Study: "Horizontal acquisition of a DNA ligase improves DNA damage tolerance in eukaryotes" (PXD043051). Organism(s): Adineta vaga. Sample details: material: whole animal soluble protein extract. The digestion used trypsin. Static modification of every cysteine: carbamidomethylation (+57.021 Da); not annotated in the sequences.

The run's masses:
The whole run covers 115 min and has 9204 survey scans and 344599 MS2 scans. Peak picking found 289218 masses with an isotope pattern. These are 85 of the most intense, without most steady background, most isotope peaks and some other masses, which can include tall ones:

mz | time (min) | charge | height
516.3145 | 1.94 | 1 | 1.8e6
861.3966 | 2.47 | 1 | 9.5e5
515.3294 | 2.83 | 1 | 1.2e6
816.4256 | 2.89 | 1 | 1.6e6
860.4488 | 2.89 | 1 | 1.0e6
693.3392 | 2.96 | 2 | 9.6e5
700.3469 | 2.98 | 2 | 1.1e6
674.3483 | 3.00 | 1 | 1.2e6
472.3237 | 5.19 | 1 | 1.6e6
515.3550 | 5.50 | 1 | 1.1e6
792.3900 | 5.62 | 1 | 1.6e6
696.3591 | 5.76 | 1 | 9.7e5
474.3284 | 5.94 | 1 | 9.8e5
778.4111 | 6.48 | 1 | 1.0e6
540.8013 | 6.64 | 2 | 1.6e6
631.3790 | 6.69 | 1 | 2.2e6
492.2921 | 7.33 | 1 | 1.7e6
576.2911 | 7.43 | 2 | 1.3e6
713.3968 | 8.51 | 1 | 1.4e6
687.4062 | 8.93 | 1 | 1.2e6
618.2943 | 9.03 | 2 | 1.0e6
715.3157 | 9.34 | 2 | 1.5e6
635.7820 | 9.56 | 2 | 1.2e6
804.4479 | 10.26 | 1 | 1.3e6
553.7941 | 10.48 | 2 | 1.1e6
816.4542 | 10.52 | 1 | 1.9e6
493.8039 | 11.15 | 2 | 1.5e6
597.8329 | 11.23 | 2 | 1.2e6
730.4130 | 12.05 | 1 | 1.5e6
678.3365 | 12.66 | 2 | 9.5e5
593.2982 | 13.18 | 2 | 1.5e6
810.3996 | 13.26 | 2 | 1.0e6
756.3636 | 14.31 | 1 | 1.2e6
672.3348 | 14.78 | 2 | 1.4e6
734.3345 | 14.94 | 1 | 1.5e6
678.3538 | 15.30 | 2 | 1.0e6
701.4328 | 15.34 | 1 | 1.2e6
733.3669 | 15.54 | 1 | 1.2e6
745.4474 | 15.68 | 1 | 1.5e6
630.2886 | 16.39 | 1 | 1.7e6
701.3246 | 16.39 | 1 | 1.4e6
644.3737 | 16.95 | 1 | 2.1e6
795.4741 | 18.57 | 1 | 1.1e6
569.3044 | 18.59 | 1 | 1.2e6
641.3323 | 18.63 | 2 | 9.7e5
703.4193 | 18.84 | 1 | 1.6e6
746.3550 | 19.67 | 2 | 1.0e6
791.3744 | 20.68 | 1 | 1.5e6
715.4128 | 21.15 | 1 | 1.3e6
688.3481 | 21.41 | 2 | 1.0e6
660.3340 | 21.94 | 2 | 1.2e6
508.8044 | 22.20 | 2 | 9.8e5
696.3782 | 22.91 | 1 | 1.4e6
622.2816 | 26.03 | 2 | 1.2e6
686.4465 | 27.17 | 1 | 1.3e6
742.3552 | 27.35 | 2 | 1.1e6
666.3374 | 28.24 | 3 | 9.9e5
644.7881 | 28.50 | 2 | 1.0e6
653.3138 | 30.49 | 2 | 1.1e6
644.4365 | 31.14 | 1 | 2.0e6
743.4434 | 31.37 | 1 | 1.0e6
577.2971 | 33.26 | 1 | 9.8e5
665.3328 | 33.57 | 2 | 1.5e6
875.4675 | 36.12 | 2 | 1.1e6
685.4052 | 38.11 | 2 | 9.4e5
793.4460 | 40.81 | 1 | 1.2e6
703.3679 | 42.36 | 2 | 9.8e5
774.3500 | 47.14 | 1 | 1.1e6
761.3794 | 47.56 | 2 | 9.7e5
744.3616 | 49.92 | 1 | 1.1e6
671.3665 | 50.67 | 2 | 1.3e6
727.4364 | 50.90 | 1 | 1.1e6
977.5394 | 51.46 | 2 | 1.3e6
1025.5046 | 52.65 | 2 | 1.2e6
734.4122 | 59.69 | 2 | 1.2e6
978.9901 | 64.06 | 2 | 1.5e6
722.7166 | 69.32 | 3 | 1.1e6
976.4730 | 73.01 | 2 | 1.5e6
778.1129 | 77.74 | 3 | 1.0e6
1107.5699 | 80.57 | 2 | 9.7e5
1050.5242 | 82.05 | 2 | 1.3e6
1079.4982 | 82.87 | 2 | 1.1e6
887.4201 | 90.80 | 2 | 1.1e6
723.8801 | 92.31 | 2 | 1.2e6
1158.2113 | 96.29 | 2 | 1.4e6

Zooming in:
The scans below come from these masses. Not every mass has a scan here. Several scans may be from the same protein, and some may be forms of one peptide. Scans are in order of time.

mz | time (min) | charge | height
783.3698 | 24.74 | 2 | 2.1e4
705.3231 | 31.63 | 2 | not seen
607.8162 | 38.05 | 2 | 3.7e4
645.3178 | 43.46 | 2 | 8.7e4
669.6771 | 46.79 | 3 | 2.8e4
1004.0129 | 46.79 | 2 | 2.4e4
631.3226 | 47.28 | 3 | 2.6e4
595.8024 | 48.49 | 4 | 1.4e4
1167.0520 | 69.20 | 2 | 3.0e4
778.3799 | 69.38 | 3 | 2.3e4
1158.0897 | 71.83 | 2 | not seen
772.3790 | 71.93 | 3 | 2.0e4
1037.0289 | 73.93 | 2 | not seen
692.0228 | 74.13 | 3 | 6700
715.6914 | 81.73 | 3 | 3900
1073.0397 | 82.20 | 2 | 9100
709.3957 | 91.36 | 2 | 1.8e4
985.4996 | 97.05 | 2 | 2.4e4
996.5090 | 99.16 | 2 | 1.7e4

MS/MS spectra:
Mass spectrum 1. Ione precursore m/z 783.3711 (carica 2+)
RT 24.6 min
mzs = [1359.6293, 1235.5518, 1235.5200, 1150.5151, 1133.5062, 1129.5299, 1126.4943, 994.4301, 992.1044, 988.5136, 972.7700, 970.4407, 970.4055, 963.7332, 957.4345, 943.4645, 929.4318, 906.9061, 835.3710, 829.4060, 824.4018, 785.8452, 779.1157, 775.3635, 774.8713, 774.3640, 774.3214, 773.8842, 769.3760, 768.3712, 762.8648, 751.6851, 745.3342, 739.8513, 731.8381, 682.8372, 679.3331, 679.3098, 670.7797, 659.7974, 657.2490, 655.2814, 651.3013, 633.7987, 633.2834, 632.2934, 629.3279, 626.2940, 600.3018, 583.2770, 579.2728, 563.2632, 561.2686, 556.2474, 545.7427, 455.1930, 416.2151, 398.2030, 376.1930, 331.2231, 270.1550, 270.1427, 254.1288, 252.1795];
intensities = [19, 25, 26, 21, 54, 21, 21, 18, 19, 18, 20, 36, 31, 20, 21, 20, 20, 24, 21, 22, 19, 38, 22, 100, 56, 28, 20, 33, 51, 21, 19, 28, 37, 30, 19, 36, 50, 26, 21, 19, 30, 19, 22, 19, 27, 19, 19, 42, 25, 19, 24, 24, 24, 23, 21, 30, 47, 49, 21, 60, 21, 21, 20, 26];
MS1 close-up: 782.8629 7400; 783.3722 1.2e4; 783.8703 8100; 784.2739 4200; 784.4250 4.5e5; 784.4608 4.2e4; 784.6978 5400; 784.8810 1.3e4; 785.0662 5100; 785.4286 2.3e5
Suggested sequence: SNITYYQSYDRR (confidence 99%)
From: 1-phosphatidylinositol-5-phosphate 4-kinase (EDS130_LOCUS3278, A0A813QMF8, Adineta ricciae)
Peak labels:
- 331.2231: y2
- 398.2030: b4-H2O
- 416.2151: b4
- 455.1930: YYQ internal
- 561.2686: b5-H2O
- 579.2728: b5
- 626.2940: y9^2+
- 679.3098: y5-NH3
- 682.8372: y10^2+
- 739.8513: y11^2+
- 774.3640: precursor-H2O^2+
- 774.8713: precursor-NH3^2+
- 824.4018: y6
- 929.4318: a8
- 957.4345: b8
- 970.4407: y7-NH3
- 1133.5062: y8-NH3
- 1150.5151: y8
- 1235.5200: b10

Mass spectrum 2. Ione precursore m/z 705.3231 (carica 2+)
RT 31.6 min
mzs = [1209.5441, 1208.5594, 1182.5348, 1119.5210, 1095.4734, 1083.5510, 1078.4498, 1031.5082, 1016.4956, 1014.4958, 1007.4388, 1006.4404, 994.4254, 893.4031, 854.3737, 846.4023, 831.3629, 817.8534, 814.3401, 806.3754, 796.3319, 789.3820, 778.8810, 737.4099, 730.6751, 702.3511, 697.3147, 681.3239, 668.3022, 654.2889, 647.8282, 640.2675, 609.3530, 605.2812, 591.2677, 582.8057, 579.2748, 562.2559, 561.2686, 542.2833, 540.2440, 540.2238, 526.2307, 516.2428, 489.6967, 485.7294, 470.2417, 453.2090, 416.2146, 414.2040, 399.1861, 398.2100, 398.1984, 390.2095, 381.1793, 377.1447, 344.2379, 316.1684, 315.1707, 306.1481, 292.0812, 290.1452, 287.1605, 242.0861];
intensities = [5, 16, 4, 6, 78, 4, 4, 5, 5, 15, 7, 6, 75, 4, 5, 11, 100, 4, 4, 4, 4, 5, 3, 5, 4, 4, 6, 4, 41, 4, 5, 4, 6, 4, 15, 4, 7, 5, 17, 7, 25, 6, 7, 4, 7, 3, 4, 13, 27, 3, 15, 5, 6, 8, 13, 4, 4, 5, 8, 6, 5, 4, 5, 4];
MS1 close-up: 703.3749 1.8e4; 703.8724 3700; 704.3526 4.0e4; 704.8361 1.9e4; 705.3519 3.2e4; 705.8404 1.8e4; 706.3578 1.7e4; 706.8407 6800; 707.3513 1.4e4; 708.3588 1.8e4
Against scan 1, this peptide measures about 156.10 Da lighter. The peaks in common include scan 1's b4 and b5. Shifted by that mass: scan 1's y6 to 668.3022 (y5 here), y8 to 994.4254 (y7 here).
Suggested sequence: SNITYYQSYDR (confidence 99%)
From: 1-phosphatidylinositol-5-phosphate 4-kinase (EDS130_LOCUS3278, A0A813QMF8, Adineta ricciae)
Peak labels:
- 290.1452: y2
- 315.1707: b3
- 398.1984: b4-H2O
- 399.1861: b4-NH3
- 416.2146: b4
- 453.2090: y3
- 540.2440: y4
- 561.2686: b5-H2O
- 562.2559: b5-NH3
- 579.2748: b5
- 668.3022: y5
- 814.3401: y6-NH3
- 831.3629: y6
- 994.4254: y7
- 1078.4498: y8-NH3
- 1095.4734: y8
- 1208.5594: y9

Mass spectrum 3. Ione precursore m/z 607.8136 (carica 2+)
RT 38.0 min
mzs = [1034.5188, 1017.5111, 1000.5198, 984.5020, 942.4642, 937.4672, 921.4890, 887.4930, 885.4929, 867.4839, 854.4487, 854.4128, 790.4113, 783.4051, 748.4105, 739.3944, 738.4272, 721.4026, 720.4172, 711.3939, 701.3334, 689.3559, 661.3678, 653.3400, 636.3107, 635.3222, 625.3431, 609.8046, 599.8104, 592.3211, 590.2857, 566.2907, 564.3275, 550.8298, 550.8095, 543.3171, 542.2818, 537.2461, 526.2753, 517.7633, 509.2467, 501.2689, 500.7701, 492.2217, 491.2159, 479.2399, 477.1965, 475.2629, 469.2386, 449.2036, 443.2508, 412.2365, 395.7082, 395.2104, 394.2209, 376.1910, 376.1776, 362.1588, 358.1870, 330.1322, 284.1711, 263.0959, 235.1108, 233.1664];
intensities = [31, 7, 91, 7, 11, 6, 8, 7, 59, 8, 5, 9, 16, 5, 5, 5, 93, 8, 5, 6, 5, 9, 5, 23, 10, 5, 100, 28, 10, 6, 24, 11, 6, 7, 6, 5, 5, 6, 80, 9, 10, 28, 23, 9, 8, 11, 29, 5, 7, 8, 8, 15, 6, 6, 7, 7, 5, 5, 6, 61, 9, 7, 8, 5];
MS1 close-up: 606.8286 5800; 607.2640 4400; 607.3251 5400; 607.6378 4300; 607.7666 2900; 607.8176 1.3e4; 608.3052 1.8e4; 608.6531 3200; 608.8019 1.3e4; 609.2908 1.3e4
Suggested sequence: DVDFLVNQHK (confidence 99%)
From: 1-phosphatidylinositol-5-phosphate 4-kinase (EDS130_LOCUS3278, A0A813QMF8, Adineta ricciae)
Peak labels:
- 284.1711: y2
- 330.1322: b3
- 394.2209: y3-H2O
- 395.2104: y3-NH3
- 412.2365: y3
- 443.2508: y7^2+
- 449.2036: a4
- 477.1965: b4
- 479.2399: VNQH internal
- 500.7701: y8^2+
- 501.2689: y8^2+ isotope
- 509.2467: y4-NH3
- 526.2753: y4
- 590.2857: b5
- 625.3431: y5
- 689.3559: b6
- 721.4026: y6-NH3
- 738.4272: y6
- 885.4929: y7
- 1000.5198: y8

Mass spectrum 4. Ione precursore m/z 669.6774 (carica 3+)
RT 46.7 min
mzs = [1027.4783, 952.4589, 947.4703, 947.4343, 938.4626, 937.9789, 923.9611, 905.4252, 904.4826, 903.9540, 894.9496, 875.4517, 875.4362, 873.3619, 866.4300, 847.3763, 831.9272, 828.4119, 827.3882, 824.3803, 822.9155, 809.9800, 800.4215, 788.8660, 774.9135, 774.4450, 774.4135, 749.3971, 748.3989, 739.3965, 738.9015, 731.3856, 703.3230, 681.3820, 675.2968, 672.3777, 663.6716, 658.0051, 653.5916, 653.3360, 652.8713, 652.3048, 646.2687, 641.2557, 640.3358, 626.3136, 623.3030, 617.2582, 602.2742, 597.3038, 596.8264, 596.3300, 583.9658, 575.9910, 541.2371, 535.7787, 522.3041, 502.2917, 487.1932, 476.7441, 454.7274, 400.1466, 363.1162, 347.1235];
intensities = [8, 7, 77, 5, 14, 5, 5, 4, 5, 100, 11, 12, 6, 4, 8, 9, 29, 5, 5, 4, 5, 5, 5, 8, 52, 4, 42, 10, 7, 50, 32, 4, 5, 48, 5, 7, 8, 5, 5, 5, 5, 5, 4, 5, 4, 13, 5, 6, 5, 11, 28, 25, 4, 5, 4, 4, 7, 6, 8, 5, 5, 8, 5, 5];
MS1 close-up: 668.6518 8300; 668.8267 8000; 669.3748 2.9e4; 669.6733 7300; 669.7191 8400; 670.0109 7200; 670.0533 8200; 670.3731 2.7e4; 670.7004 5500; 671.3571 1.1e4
Suggested sequence: LSGSDADGISTVRPEIYAR (confidence 99%)
From: 1-phosphatidylinositol-5-phosphate 4-kinase (EDS130_LOCUS3278, A0A813QMF8, Adineta ricciae)
Peak labels:
- 502.2917: y8^2+
- 522.3041: y4
- 583.9658: y16^3+
- 596.3300: y10^2+
- 596.8264: y10^2+ isotope
- 646.2687: b7
- 652.8713: y11^2+
- 663.6716: precursor-H2O^3+
- 672.3777: y12-H2O^2+
- 681.3820: y12^2+
- 738.9015: y13^2+
- 739.3965: y13^2+ isotope
- 748.3989: y6
- 774.4135: y14^2+
- 774.9135: y14^2+ isotope
- 822.9155: y15-H2O^2+
- 831.9272: y15^2+
- 866.4300: y16-H2O^2+
- 875.4362: y16^2+
- 894.9496: y17-H2O^2+
- 903.9540: y17^2+
- 938.4626: y18-H2O^2+
- 947.4703: y18^2+

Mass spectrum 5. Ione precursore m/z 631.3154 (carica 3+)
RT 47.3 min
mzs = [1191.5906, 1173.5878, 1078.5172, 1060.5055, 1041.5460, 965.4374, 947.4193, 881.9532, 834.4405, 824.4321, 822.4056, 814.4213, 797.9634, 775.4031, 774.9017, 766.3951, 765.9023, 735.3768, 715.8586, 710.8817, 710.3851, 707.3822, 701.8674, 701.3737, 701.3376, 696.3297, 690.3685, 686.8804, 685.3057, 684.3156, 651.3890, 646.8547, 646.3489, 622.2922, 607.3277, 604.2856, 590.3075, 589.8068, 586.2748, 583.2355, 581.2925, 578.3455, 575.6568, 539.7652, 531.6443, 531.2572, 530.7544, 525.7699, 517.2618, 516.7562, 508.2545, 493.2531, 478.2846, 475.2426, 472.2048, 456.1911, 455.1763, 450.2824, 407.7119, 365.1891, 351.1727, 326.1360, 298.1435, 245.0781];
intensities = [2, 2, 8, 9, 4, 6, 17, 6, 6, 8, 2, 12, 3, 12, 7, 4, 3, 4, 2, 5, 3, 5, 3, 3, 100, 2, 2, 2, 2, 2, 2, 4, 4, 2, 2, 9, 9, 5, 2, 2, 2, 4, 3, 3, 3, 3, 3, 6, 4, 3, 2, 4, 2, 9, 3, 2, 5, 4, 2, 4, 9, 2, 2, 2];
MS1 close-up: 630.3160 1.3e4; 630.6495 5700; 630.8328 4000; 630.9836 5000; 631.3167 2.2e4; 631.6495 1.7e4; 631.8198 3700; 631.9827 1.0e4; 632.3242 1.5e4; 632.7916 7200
Suggested sequence: EDVEQIHNILPEYHR (confidence 99%)
From: 1-phosphatidylinositol-5-phosphate 4-kinase (EDS130_LOCUS3278, A0A813QMF8, Adineta ricciae)
Peak labels:
- 245.0781: b2
- 326.1360: b3-H2O
- 351.1727: y5^2+
- 407.7119: y6^2+
- 455.1763: b4-H2O
- 472.2048: DVEQ internal
- 475.2426: y3
- 493.2531: QIHN internal
- 508.2545: EQIH internal
- 530.7544: b9-H2O^2+
- 531.2572: b9-NH3^2+
- 539.7652: b9^2+
- 581.2925: y9-NH3^2+
- 583.2355: b5-H2O
- 586.2748: y4-H2O
- 589.8068: y9^2+
- 604.2856: y4
- 646.3489: y10^2+
- 646.8547: y10^2+ isotope
- 684.3156: y5-NH3
- 696.3297: b6-H2O
- 701.3376: y5
- 701.3737: y11-H2O^2+
- 701.8674: y11-NH3^2+
- 710.3851: y11^2+
- 765.9023: y12-H2O^2+
- 766.3951: y12-NH3^2+
- 774.9017: y12^2+
- 775.4031: y12^2+ isotope
- 814.4213: y6
- 824.4321: y13^2+
- 881.9532: y14^2+
- 947.4193: b8-H2O
- 965.4374: b8
- 1041.5460: y8
- 1060.5055: b9-H2O
- 1078.5172: b9
- 1173.5878: b10-H2O
- 1191.5906: b10

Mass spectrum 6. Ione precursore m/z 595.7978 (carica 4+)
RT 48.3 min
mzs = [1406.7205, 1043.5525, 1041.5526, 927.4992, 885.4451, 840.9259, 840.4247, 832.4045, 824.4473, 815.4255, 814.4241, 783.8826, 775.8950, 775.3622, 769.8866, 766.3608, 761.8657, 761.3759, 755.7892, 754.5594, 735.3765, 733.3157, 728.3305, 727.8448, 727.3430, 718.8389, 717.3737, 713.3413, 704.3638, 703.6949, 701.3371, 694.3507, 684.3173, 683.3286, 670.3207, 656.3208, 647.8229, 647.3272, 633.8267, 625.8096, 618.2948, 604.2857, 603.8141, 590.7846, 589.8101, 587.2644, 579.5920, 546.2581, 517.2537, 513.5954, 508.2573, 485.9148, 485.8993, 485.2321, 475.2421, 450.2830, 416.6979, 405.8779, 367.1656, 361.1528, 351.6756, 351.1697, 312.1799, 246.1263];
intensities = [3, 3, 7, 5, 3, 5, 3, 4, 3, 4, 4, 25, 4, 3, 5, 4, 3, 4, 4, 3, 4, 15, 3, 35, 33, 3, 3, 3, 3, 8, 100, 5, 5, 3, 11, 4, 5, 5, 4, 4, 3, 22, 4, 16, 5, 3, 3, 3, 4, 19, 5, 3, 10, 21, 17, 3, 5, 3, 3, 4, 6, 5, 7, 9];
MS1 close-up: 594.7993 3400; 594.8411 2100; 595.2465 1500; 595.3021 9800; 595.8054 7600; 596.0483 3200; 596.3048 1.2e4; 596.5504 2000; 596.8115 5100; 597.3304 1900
Compared with scan 5, this peptide measures about 488.24 Da heavier. The peaks in common include scan 5's y3, y4, y5, y5^2+, y6, y8, y9^2+ and y13^2+. Shifted by that mass, divided by the ion's charge: scan 5's b2 to 733.3157 (b6 here), b9^2+ to 783.8826 (b13^2+ here).
Suggested sequence: CISKEDVEQIHNILPEYHR (confidence 99%)
From: 1-phosphatidylinositol-5-phosphate 4-kinase (EDS130_LOCUS3278, A0A813QMF8, Adineta ricciae)
Peak labels:
- 246.1263: a2
- 312.1799: y2
- 351.1697: y5^2+
- 361.1528: b3
- 367.1656: b6^2+
- 416.6979: b7^2+
- 475.2421: y3
- 485.2321: b12^3+
- 587.2644: y4-NH3
- 589.8101: y9^2+
- 604.2857: y4
- 618.2948: b5
- 670.3207: b11^2+
- 683.3286: y5-H2O
- 684.3173: y5-NH3
- 701.3371: y5
- 718.8389: b12-NH3^2+
- 727.3430: b12^2+
- 727.8448: b12^2+ isotope
- 733.3157: b6
- 775.3622: b13-NH3^2+
- 783.8826: b13^2+
- 814.4241: y6
- 815.4255: y13-H2O^2+
- 824.4473: y13^2+
- 840.4247: b14^2+
- 840.9259: b14^2+ isotope
- 927.4992: y7
- 1041.5526: y8

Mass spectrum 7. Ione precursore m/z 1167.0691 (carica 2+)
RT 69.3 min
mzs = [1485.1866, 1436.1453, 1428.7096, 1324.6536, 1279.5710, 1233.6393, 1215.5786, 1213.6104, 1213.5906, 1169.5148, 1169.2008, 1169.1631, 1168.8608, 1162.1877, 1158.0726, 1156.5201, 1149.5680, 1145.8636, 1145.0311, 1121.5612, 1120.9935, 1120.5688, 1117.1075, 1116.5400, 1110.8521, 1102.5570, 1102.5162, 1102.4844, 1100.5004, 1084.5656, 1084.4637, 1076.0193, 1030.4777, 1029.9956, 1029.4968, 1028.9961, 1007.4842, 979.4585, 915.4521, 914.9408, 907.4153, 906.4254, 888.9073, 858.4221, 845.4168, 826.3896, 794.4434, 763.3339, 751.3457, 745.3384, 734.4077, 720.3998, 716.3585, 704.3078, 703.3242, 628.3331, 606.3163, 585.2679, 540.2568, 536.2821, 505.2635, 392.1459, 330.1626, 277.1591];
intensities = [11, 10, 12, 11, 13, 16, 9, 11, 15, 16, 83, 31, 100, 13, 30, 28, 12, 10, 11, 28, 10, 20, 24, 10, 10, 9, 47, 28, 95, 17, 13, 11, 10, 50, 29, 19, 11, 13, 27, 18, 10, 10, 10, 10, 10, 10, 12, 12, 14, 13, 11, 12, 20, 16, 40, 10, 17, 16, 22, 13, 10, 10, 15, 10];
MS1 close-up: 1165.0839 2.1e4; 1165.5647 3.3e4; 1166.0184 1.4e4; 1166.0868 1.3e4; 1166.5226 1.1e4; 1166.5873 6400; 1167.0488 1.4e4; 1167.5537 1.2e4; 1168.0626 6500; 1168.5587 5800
Suggested sequence: YIVETQGDTLLPHYYAMYR (confidence 99%)
From: 1-phosphatidylinositol-5-phosphate 4-kinase (EDS130_LOCUS3278, A0A813QMF8, Adineta ricciae)
Peak labels:
- 277.1591: b2
- 505.2635: b4
- 540.2568: y4
- 606.3163: b5
- 703.3242: y5
- 716.3585: b6-H2O
- 906.4254: b8
- 914.9408: y15^2+
- 979.4585: y16^2+
- 1007.4842: b9
- 1028.9961: y17^2+
- 1029.4968: y17^2+ isotope
- 1029.9956: y17^2+ 2nd isotope
- 1100.5004: y8
- 1102.5570: b10-H2O
- 1120.5688: b10
- 1158.0726: precursor-H2O^2+
- 1213.5906: y9
- 1233.6393: b11

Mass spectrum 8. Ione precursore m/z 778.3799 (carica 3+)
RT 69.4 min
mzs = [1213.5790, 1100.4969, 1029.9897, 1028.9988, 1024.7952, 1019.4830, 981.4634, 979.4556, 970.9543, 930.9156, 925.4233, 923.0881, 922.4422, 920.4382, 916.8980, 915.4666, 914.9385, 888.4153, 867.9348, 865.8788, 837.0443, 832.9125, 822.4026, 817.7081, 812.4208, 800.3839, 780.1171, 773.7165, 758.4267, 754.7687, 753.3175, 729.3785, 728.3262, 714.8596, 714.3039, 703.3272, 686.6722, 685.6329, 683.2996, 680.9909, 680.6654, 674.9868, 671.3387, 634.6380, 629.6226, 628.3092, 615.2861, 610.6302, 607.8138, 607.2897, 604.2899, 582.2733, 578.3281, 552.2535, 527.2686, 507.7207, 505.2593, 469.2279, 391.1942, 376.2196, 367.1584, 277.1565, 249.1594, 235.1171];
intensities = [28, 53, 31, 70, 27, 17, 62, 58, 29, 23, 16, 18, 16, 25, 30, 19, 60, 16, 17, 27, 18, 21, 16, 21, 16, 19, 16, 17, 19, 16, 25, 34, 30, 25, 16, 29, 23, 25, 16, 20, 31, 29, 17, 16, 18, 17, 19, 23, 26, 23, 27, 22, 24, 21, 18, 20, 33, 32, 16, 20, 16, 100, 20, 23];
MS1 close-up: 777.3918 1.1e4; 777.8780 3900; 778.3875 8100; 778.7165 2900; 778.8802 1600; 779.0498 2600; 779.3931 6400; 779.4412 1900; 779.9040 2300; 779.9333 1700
The same neutral mass as scan 7, at another charge and at about the same time. Recurring here: scan 7's b2, b4, y5, y8, y9, y15^2+, y16^2+ and y17^2+.
Suggested sequence: YIVETQGDTLLPHYYAMYR (confidence 90%)
From: 1-phosphatidylinositol-5-phosphate 4-kinase (EDS130_LOCUS3278, A0A813QMF8, Adineta ricciae)
Peak labels:
- 235.1171: y3^2+
- 249.1594: a2
- 277.1565: b2
- 376.2196: b3
- 469.2279: y3
- 505.2593: b4
- 607.2897: y9^2+
- 703.3272: y5
- 800.3839: y13^2+
- 888.4153: b8-H2O
- 914.9385: y15^2+
- 970.9543: y16-NH3^2+
- 979.4556: y16^2+
- 1028.9988: y17^2+
- 1100.4969: y8
- 1213.5790: y9

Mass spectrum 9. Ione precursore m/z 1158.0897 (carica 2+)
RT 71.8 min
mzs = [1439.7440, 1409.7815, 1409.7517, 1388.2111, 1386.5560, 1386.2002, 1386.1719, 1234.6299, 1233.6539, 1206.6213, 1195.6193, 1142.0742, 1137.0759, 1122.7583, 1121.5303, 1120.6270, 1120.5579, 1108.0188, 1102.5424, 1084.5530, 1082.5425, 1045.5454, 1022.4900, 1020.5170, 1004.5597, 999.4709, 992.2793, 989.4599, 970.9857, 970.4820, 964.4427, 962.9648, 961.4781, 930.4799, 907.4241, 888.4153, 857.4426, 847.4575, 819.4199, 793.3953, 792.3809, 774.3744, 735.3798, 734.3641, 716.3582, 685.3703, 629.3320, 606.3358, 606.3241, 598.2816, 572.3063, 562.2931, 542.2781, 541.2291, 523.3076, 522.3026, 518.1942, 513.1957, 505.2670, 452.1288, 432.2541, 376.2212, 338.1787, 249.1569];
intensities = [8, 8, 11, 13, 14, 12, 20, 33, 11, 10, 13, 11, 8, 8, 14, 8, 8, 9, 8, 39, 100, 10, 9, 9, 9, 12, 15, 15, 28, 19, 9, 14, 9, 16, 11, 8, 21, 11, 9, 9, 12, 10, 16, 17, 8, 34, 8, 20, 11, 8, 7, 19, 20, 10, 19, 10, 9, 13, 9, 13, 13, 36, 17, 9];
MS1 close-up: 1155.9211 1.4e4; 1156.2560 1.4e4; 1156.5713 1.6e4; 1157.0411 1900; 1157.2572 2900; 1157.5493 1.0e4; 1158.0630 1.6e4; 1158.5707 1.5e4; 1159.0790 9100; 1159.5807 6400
Suggested sequence: YIVETQGDTLLPHYYALYR (confidence 99%)
From: a variant or close relative of 1-phosphatidylinositol-5-phosphate 4-kinase (EDS130_LOCUS3278, A0A813QMF8, Adineta ricciae)
Peak labels:
- 249.1569: a2
- 338.1787: y2
- 376.2212: b3
- 505.2670: b4
- 522.3026: y4
- 606.3241: b5
- 685.3703: y5
- 716.3582: b6-H2O
- 734.3641: b6
- 774.3744: b7-NH3
- 888.4153: b8-H2O
- 961.4781: y16-H2O^2+
- 970.4820: y16^2+
- 970.9857: y16^2+ isotope
- 989.4599: b9-H2O
- 1082.5425: y8
- 1102.5424: b10-H2O
- 1120.5579: b10
- 1195.6193: y9
- 1233.6539: b11
- 1409.7517: y11

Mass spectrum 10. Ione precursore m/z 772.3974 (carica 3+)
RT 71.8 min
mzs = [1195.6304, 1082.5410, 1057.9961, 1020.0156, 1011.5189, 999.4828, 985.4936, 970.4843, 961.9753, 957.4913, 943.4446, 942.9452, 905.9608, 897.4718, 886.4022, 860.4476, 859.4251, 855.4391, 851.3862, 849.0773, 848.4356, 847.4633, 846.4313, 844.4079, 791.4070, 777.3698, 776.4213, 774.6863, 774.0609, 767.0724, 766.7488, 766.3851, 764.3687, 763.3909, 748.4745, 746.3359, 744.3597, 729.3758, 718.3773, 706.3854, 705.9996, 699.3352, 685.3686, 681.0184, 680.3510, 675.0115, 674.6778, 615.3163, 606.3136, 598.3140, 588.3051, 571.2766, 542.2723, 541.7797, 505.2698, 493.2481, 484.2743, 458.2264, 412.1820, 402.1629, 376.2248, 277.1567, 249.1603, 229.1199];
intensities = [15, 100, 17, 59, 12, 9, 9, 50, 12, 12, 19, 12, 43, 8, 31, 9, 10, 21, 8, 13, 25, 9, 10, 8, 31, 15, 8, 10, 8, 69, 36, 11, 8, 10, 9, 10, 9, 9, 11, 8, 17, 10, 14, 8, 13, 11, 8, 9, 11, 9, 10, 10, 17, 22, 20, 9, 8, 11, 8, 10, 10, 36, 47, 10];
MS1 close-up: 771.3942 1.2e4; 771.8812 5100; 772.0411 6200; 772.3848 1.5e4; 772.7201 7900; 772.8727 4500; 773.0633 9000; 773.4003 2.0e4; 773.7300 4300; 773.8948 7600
Same neutral mass as scan 9, in a different charge state and at about the same time. The peaks in common include scan 9's b3, b4, b5, y5, y8, y9 and y16^2+.
Suggested sequence: YIVETQGDTLLPHYYALYR (confidence 99%)
From: a variant or close relative of 1-phosphatidylinositol-5-phosphate 4-kinase (EDS130_LOCUS3278, A0A813QMF8, Adineta ricciae)
Peak labels:
- 229.1199: VE internal
- 249.1603: a2
- 277.1567: b2
- 376.2248: b3
- 402.1629: TQGD internal
- 458.2264: VETQ internal
- 493.2481: y7^2+
- 505.2698: b4
- 541.7797: y8^2+
- 588.3051: b5-H2O
- 598.3140: y9^2+
- 606.3136: b5
- 680.3510: y17^3+
- 685.3686: y5
- 766.3851: precursor-H2O^3+
- 791.4070: b7
- 846.4313: y14-H2O^2+
- 848.4356: y6
- 855.4391: y14^2+
- 905.9608: y15^2+
- 961.9753: y16-NH3^2+
- 970.4843: y16^2+
- 985.4936: y7
- 1011.5189: y17-NH3^2+
- 1020.0156: y17^2+
- 1082.5410: y8
- 1195.6304: y9

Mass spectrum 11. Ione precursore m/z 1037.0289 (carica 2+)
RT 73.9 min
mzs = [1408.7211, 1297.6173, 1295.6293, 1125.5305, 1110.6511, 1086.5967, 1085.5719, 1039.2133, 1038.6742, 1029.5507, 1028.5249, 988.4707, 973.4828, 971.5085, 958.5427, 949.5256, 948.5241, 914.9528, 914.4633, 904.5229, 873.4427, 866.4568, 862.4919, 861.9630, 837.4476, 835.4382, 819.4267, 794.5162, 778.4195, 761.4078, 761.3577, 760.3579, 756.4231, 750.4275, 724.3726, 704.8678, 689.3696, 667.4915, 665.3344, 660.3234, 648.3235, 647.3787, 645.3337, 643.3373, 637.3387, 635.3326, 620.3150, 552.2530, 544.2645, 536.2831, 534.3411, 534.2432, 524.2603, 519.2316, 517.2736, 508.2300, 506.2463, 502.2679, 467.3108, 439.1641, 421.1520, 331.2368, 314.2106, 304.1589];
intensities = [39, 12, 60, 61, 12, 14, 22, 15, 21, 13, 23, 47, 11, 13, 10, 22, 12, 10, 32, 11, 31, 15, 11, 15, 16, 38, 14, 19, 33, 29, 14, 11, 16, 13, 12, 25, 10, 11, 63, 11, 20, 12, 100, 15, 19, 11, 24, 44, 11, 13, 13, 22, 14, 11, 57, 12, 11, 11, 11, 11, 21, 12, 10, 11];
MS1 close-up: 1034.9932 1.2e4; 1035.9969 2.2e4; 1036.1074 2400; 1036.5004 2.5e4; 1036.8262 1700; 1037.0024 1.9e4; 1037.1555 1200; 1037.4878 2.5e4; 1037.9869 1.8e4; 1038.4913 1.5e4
Suggested sequence: MGYSLLIGIHDLDQGGVER (confidence 99%)
From: 1-phosphatidylinositol-5-phosphate 4-kinase (EDS130_LOCUS3278, A0A813QMF8, Adineta ricciae)
Peak labels:
- 304.1589: y2
- 314.2106: SLL internal
- 421.1520: b4-H2O
- 439.1641: b4
- 517.2736: y5
- 534.2432: b5-H2O
- 552.2530: b5
- 637.3387: a6
- 645.3337: y6
- 648.3235: y12^2+
- 665.3344: b6
- 704.8678: y13^2+
- 750.4275: a7
- 760.3579: y7
- 761.4078: y14^2+
- 778.4195: b7
- 835.4382: b8
- 873.4427: y8
- 948.5241: b9
- 971.5085: y18^2+
- 988.4707: y9
- 1028.5249: precursor-NH3^2+
- 1085.5719: b10
- 1125.5305: y10
- 1295.6293: y12
- 1408.7211: y13

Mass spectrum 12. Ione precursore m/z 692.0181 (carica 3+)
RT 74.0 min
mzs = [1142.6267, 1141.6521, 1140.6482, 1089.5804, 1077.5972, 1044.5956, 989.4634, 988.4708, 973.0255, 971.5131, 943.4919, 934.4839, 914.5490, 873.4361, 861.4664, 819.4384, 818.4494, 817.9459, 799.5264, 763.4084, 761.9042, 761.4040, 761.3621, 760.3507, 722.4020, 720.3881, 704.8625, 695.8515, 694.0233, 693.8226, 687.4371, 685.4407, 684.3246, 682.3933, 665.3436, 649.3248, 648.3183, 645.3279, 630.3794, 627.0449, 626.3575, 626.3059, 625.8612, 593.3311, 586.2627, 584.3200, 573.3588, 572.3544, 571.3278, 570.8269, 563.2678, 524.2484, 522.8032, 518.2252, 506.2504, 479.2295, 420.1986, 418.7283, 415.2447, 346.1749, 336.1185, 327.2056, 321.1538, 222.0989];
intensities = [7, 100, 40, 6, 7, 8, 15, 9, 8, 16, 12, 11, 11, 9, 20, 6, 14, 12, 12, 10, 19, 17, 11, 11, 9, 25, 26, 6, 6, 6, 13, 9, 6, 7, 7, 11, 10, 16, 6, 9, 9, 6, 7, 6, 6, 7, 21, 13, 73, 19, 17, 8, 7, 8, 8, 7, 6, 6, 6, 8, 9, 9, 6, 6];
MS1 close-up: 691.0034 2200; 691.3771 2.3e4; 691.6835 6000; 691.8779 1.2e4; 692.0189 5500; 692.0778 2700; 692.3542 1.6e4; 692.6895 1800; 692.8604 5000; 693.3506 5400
Suggested sequence: MGYSLLIGIHDLDQGGVER isolated at M+1 (confidence 99%)
From: 1-phosphatidylinositol-5-phosphate 4-kinase (EDS130_LOCUS3278, A0A813QMF8, Adineta ricciae)
Peak labels:
- 563.2678: y10^2+
- 645.3279: y6
- 648.3183: y12^2+
- 665.3436: b6
- 695.8515: y13-H2O^2+
- 704.8625: y13^2+
- 760.3507: y7
- 761.4040: y14^2+
- 761.9042: y14^2+ isotope
- 817.9459: y15^2+
- 818.4494: y15^2+ isotope
- 861.4664: y16^2+
- 873.4361: y8
- 934.4839: y17-NH3^2+
- 971.5131: y18^2+
- 988.4708: y9

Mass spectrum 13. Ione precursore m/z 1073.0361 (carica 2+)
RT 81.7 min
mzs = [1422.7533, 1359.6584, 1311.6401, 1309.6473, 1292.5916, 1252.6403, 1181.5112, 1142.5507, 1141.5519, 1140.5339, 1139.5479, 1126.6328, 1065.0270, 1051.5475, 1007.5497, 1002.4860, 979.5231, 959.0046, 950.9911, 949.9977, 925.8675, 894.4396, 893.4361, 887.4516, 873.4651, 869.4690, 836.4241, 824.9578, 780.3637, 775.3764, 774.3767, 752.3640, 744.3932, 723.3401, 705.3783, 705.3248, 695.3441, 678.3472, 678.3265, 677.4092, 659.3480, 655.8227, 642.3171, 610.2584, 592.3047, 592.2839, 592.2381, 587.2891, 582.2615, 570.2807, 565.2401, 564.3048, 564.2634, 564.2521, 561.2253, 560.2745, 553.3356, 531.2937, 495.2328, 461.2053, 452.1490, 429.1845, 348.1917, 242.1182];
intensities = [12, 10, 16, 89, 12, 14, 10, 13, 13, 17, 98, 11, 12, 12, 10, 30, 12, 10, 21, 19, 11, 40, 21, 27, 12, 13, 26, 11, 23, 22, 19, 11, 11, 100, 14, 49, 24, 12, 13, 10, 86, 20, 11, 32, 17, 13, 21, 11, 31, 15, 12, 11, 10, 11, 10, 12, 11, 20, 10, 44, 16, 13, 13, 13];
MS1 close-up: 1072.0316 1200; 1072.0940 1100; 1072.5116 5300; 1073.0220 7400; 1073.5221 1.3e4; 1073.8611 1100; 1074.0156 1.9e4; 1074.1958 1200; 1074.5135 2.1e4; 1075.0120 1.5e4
Suggested sequence: MDYSLLIGIHDLDQGGVE[+14.0157]R (confidence 80%) / MDYSLLIGIHDLDQGGVER[+14.0157] (confidence 5%)
From: a variant or close relative of 1-phosphatidylinositol-5-phosphate 4-kinase (EDS130_LOCUS3278, A0A813QMF8, Adineta ricciae)
Peak labels (best match):
- 531.2937: y5
- 570.2807: y10^2+
- 582.2615: a5
- 592.2381: b5-H2O
- 610.2584: b5
- 642.3171: y6-NH3
- 659.3480: y6
- 695.3441: a6
- 705.3248: b6-H2O
- 723.3401: b6
- 774.3767: y7
- 824.9578: y15^2+
- 836.4241: b7
- 887.4516: y8
- 893.4361: b8
- 949.9977: y17^2+
- 1002.4860: y9
- 1139.5479: y10
- 1252.6403: y11
- 1309.6473: y12
- 1422.7533: y13

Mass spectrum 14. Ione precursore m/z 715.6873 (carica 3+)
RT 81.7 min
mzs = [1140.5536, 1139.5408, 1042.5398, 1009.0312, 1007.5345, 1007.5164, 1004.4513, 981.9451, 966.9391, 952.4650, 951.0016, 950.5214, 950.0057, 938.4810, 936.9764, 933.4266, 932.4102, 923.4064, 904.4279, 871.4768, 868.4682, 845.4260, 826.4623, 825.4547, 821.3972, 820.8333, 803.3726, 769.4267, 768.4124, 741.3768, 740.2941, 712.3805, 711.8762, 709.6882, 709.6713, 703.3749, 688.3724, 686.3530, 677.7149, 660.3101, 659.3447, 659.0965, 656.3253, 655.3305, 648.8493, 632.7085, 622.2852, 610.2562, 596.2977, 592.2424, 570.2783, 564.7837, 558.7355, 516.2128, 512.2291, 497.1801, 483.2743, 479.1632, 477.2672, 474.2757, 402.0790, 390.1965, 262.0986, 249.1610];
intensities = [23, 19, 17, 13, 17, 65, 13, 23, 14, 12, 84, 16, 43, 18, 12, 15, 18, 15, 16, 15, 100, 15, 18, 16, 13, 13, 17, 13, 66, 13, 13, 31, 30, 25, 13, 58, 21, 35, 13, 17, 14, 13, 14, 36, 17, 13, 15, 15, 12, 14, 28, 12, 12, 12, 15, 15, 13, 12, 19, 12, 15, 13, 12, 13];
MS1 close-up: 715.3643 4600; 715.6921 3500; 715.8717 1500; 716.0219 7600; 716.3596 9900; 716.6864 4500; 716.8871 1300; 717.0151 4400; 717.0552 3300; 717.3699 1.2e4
Suggested sequence: MDYSLLIGIHDLDQGGVE[+14.0157]R (confidence 80%) / MDYSLLIGIHDLDQGGVER[+14.0157] (confidence 5%)
From: a variant or close relative of 1-phosphatidylinositol-5-phosphate 4-kinase (EDS130_LOCUS3278, A0A813QMF8, Adineta ricciae)
Peak labels (best match):
- 474.2757: y4
- 479.1632: b4-H2O
- 570.2783: y10^2+
- 592.2424: b5-H2O
- 610.2562: b5
- 655.3305: y12^2+
- 659.3447: y6
- 686.3530: b12^2+
- 709.6882: precursor-H2O^3+
- 711.8762: y13^2+
- 712.3805: y13^2+ isotope
- 768.4124: y14^2+
- 868.4682: y16^2+
- 950.0057: y17^2+
- 1007.5164: y18^2+
- 1139.5408: y10
- 1140.5536: y10 isotope

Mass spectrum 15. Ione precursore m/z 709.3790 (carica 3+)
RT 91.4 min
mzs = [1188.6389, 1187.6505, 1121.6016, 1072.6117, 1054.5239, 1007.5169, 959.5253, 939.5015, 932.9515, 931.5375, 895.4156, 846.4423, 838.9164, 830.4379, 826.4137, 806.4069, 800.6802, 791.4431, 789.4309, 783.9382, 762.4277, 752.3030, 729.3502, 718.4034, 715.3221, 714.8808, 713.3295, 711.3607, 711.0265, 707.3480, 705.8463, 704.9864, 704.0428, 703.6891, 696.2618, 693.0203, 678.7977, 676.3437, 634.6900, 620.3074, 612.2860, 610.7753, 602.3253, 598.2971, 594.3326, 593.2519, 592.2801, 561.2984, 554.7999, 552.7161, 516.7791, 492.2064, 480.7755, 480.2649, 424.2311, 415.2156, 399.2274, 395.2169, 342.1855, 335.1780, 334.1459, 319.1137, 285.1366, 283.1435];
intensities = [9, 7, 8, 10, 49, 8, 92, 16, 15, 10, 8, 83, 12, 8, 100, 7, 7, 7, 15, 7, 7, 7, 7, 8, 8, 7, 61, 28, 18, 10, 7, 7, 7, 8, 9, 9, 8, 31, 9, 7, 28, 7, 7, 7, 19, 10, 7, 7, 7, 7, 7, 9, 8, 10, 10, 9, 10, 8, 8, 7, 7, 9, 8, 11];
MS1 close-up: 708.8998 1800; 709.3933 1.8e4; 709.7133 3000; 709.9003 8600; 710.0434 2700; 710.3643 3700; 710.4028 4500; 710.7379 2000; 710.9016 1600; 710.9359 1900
Suggested sequence: RELYNLGIIDILTNYGMK (confidence 99%)
From: 1-phosphatidylinositol-5-phosphate 4-kinase (EDS130_LOCUS3278, A0A813QMF8, Adineta ricciae)
Peak labels:
- 335.1780: y3
- 395.2169: b6^2+
- 399.2274: b3
- 415.2156: b7-NH3^2+
- 480.2649: b8^2+
- 594.3326: b10^2+
- 612.2860: y5
- 676.3437: b5
- 713.3295: y6
- 789.4309: b6
- 826.4137: y7
- 846.4423: b7
- 931.5375: a8
- 939.5015: y8
- 959.5253: b8
- 1054.5239: y9
- 1072.6117: b9
- 1187.6505: b10

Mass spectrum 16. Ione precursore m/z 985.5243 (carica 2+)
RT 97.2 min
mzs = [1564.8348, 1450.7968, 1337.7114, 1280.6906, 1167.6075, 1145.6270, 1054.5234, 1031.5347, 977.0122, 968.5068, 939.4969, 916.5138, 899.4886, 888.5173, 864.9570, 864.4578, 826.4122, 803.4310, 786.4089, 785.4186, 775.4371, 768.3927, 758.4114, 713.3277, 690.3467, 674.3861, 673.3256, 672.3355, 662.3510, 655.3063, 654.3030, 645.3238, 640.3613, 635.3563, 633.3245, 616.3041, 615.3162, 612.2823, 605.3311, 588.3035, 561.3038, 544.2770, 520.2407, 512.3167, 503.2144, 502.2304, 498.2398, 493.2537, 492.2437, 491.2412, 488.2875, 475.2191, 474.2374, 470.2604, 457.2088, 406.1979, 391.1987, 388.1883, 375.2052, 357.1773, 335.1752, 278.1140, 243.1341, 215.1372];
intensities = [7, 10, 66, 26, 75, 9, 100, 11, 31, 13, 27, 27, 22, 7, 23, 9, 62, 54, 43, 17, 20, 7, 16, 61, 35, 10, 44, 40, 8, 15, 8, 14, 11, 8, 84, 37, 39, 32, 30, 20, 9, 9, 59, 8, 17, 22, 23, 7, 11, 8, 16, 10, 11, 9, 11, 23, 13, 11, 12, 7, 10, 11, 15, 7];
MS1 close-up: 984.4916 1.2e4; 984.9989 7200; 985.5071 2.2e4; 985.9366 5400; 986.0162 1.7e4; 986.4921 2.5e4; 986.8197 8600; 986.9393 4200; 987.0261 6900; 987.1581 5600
Against scan 15, this peptide measures about 156.08 Da lighter. The peaks in common include scan 15's y3, y5, y6, y7, y8 and y9. Shifted by that mass: scan 15's b7 to 690.3467 (b6 here), b8 to 803.4310 (b7 here), b9 to 916.5138 (b8 here).
Suggested sequence: ELYNLGIIDILTNYGMK (confidence 99%)
From: 1-phosphatidylinositol-5-phosphate 4-kinase (EDS130_LOCUS3278, A0A813QMF8, Adineta ricciae)
Peak labels:
- 215.1372: a2
- 243.1341: b2
- 278.1140: YN internal
- 335.1752: y3
- 388.1883: b3-H2O
- 391.1987: LYN internal
- 406.1979: b3
- 492.2437: a4
- 498.2398: y4
- 502.2304: b4-H2O
- 503.2144: b4-NH3
- 520.2407: b4
- 605.3311: a5
- 612.2823: y5
- 615.3162: b5-H2O
- 616.3041: b5-NH3
- 633.3245: b5
- 662.3510: a6
- 672.3355: b6-H2O
- 673.3256: b6-NH3
- 690.3467: b6
- 713.3277: y6
- 775.4371: a7
- 785.4186: b7-H2O
- 786.4089: b7-NH3
- 803.4310: b7
- 826.4122: y7
- 864.4578: y15^2+
- 888.5173: a8
- 899.4886: b8-NH3
- 916.5138: b8
- 939.4969: y8
- 977.0122: precursor-NH3^2+
- 1031.5347: b9
- 1054.5234: y9
- 1167.6075: y10
- 1280.6906: y11
- 1337.7114: y12
- 1450.7968: y13
- 1564.8348: y14

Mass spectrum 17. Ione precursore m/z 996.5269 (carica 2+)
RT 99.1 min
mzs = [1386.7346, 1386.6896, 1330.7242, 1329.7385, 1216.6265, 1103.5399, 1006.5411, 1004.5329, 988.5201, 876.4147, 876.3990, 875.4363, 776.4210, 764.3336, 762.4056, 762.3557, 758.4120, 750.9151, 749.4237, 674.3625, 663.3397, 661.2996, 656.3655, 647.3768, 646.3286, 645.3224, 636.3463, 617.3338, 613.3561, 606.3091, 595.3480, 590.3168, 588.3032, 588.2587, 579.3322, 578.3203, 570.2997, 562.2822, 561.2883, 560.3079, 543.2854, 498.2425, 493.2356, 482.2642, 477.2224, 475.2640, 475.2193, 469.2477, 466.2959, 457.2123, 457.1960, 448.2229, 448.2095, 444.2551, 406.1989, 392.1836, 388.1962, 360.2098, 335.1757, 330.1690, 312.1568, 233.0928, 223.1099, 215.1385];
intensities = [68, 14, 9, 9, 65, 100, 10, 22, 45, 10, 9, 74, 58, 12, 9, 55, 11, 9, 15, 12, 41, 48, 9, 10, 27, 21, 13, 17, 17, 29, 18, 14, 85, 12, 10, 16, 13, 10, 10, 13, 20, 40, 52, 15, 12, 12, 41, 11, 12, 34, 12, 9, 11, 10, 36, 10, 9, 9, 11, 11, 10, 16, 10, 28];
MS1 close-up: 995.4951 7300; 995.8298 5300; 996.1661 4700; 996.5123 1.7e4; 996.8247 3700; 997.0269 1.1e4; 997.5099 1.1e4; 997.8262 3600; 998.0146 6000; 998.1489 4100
Suggested sequence: ELYSLGLIDILTYYGMK (confidence 99%)
From: a variant or close relative of 1-phosphatidylinositol-5-phosphate 4-kinase (EDS130_LOCUS3278, A0A813QMF8, Adineta ricciae)
Peak labels:
- 215.1385: a2
- 335.1757: y3
- 406.1989: b3
- 475.2193: b4-H2O
- 493.2356: b4
- 498.2425: y4
- 578.3203: a5
- 588.3032: b5-H2O
- 606.3091: b5
- 645.3224: b6-H2O
- 656.3655: y11-H2O^2+
- 661.2996: y5
- 663.3397: b6
- 758.4120: b7-H2O
- 762.3557: y6
- 776.4210: b7
- 875.4363: y7
- 988.5201: y8
- 1004.5329: b9
- 1103.5399: y9
- 1216.6265: y10
- 1329.7385: y11
- 1386.7346: y12

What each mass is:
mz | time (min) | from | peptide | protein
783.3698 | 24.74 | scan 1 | SNITYYQSYDRR | 1-phosphatidylinositol-5-phosphate 4-kinase (A0A813QMF8)
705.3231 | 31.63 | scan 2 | SNITYYQSYDR | 1-phosphatidylinositol-5-phosphate 4-kinase (A0A813QMF8)
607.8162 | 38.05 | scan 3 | DVDFLVNQHK | 1-phosphatidylinositol-5-phosphate 4-kinase (A0A813QMF8)
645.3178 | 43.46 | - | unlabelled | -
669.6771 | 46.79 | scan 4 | LSGSDADGISTVRPEIYAR | 1-phosphatidylinositol-5-phosphate 4-kinase (A0A813QMF8)
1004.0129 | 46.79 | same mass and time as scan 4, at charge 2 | LSGSDADGISTVRPEIYAR | 1-phosphatidylinositol-5-phosphate 4-kinase (A0A813QMF8)
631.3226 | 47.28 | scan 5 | EDVEQIHNILPEYHR | 1-phosphatidylinositol-5-phosphate 4-kinase (A0A813QMF8)
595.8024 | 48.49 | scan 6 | CISKEDVEQIHNILPEYHR | 1-phosphatidylinositol-5-phosphate 4-kinase (A0A813QMF8)
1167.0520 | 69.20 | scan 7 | YIVETQGDTLLPHYYAMYR | 1-phosphatidylinositol-5-phosphate 4-kinase (A0A813QMF8)
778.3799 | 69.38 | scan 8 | YIVETQGDTLLPHYYAMYR | 1-phosphatidylinositol-5-phosphate 4-kinase (A0A813QMF8)
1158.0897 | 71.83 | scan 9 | YIVETQGDTLLPHYYALYR | a variant or close relative of 1-phosphatidylinositol-5-phosphate 4-kinase (A0A813QMF8)
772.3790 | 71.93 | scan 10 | YIVETQGDTLLPHYYALYR | a variant or close relative of 1-phosphatidylinositol-5-phosphate 4-kinase (A0A813QMF8)
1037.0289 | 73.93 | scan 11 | MGYSLLIGIHDLDQGGVER | 1-phosphatidylinositol-5-phosphate 4-kinase (A0A813QMF8)
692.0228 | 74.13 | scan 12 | MGYSLLIGIHDLDQGGVER isolated at M+1 | 1-phosphatidylinositol-5-phosphate 4-kinase (A0A813QMF8)
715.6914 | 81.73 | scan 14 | MDYSLLIGIHDLDQGGVE[+14.0157]R (site uncertain) | a variant or close relative of 1-phosphatidylinositol-5-phosphate 4-kinase (A0A813QMF8)
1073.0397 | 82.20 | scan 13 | MDYSLLIGIHDLDQGGVE[+14.0157]R (site uncertain) | a variant or close relative of 1-phosphatidylinositol-5-phosphate 4-kinase (A0A813QMF8)
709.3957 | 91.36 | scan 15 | RELYNLGIIDILTNYGMK | 1-phosphatidylinositol-5-phosphate 4-kinase (A0A813QMF8)
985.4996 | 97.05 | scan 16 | ELYNLGIIDILTNYGMK | 1-phosphatidylinositol-5-phosphate 4-kinase (A0A813QMF8)
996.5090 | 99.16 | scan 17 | ELYSLGLIDILTYYGMK | a variant or close relative of 1-phosphatidylinositol-5-phosphate 4-kinase (A0A813QMF8)

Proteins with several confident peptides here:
- Scans 1, 2, 3, 4, 5, 6, 7, 8, 9, 10, 11, 12, 13, 14, 15, 16 and 17: 13 peptides of 1-phosphatidylinositol-5-phosphate 4-kinase (EDS130_LOCUS3278, A0A813QMF8, Adineta ricciae) or of its close relatives.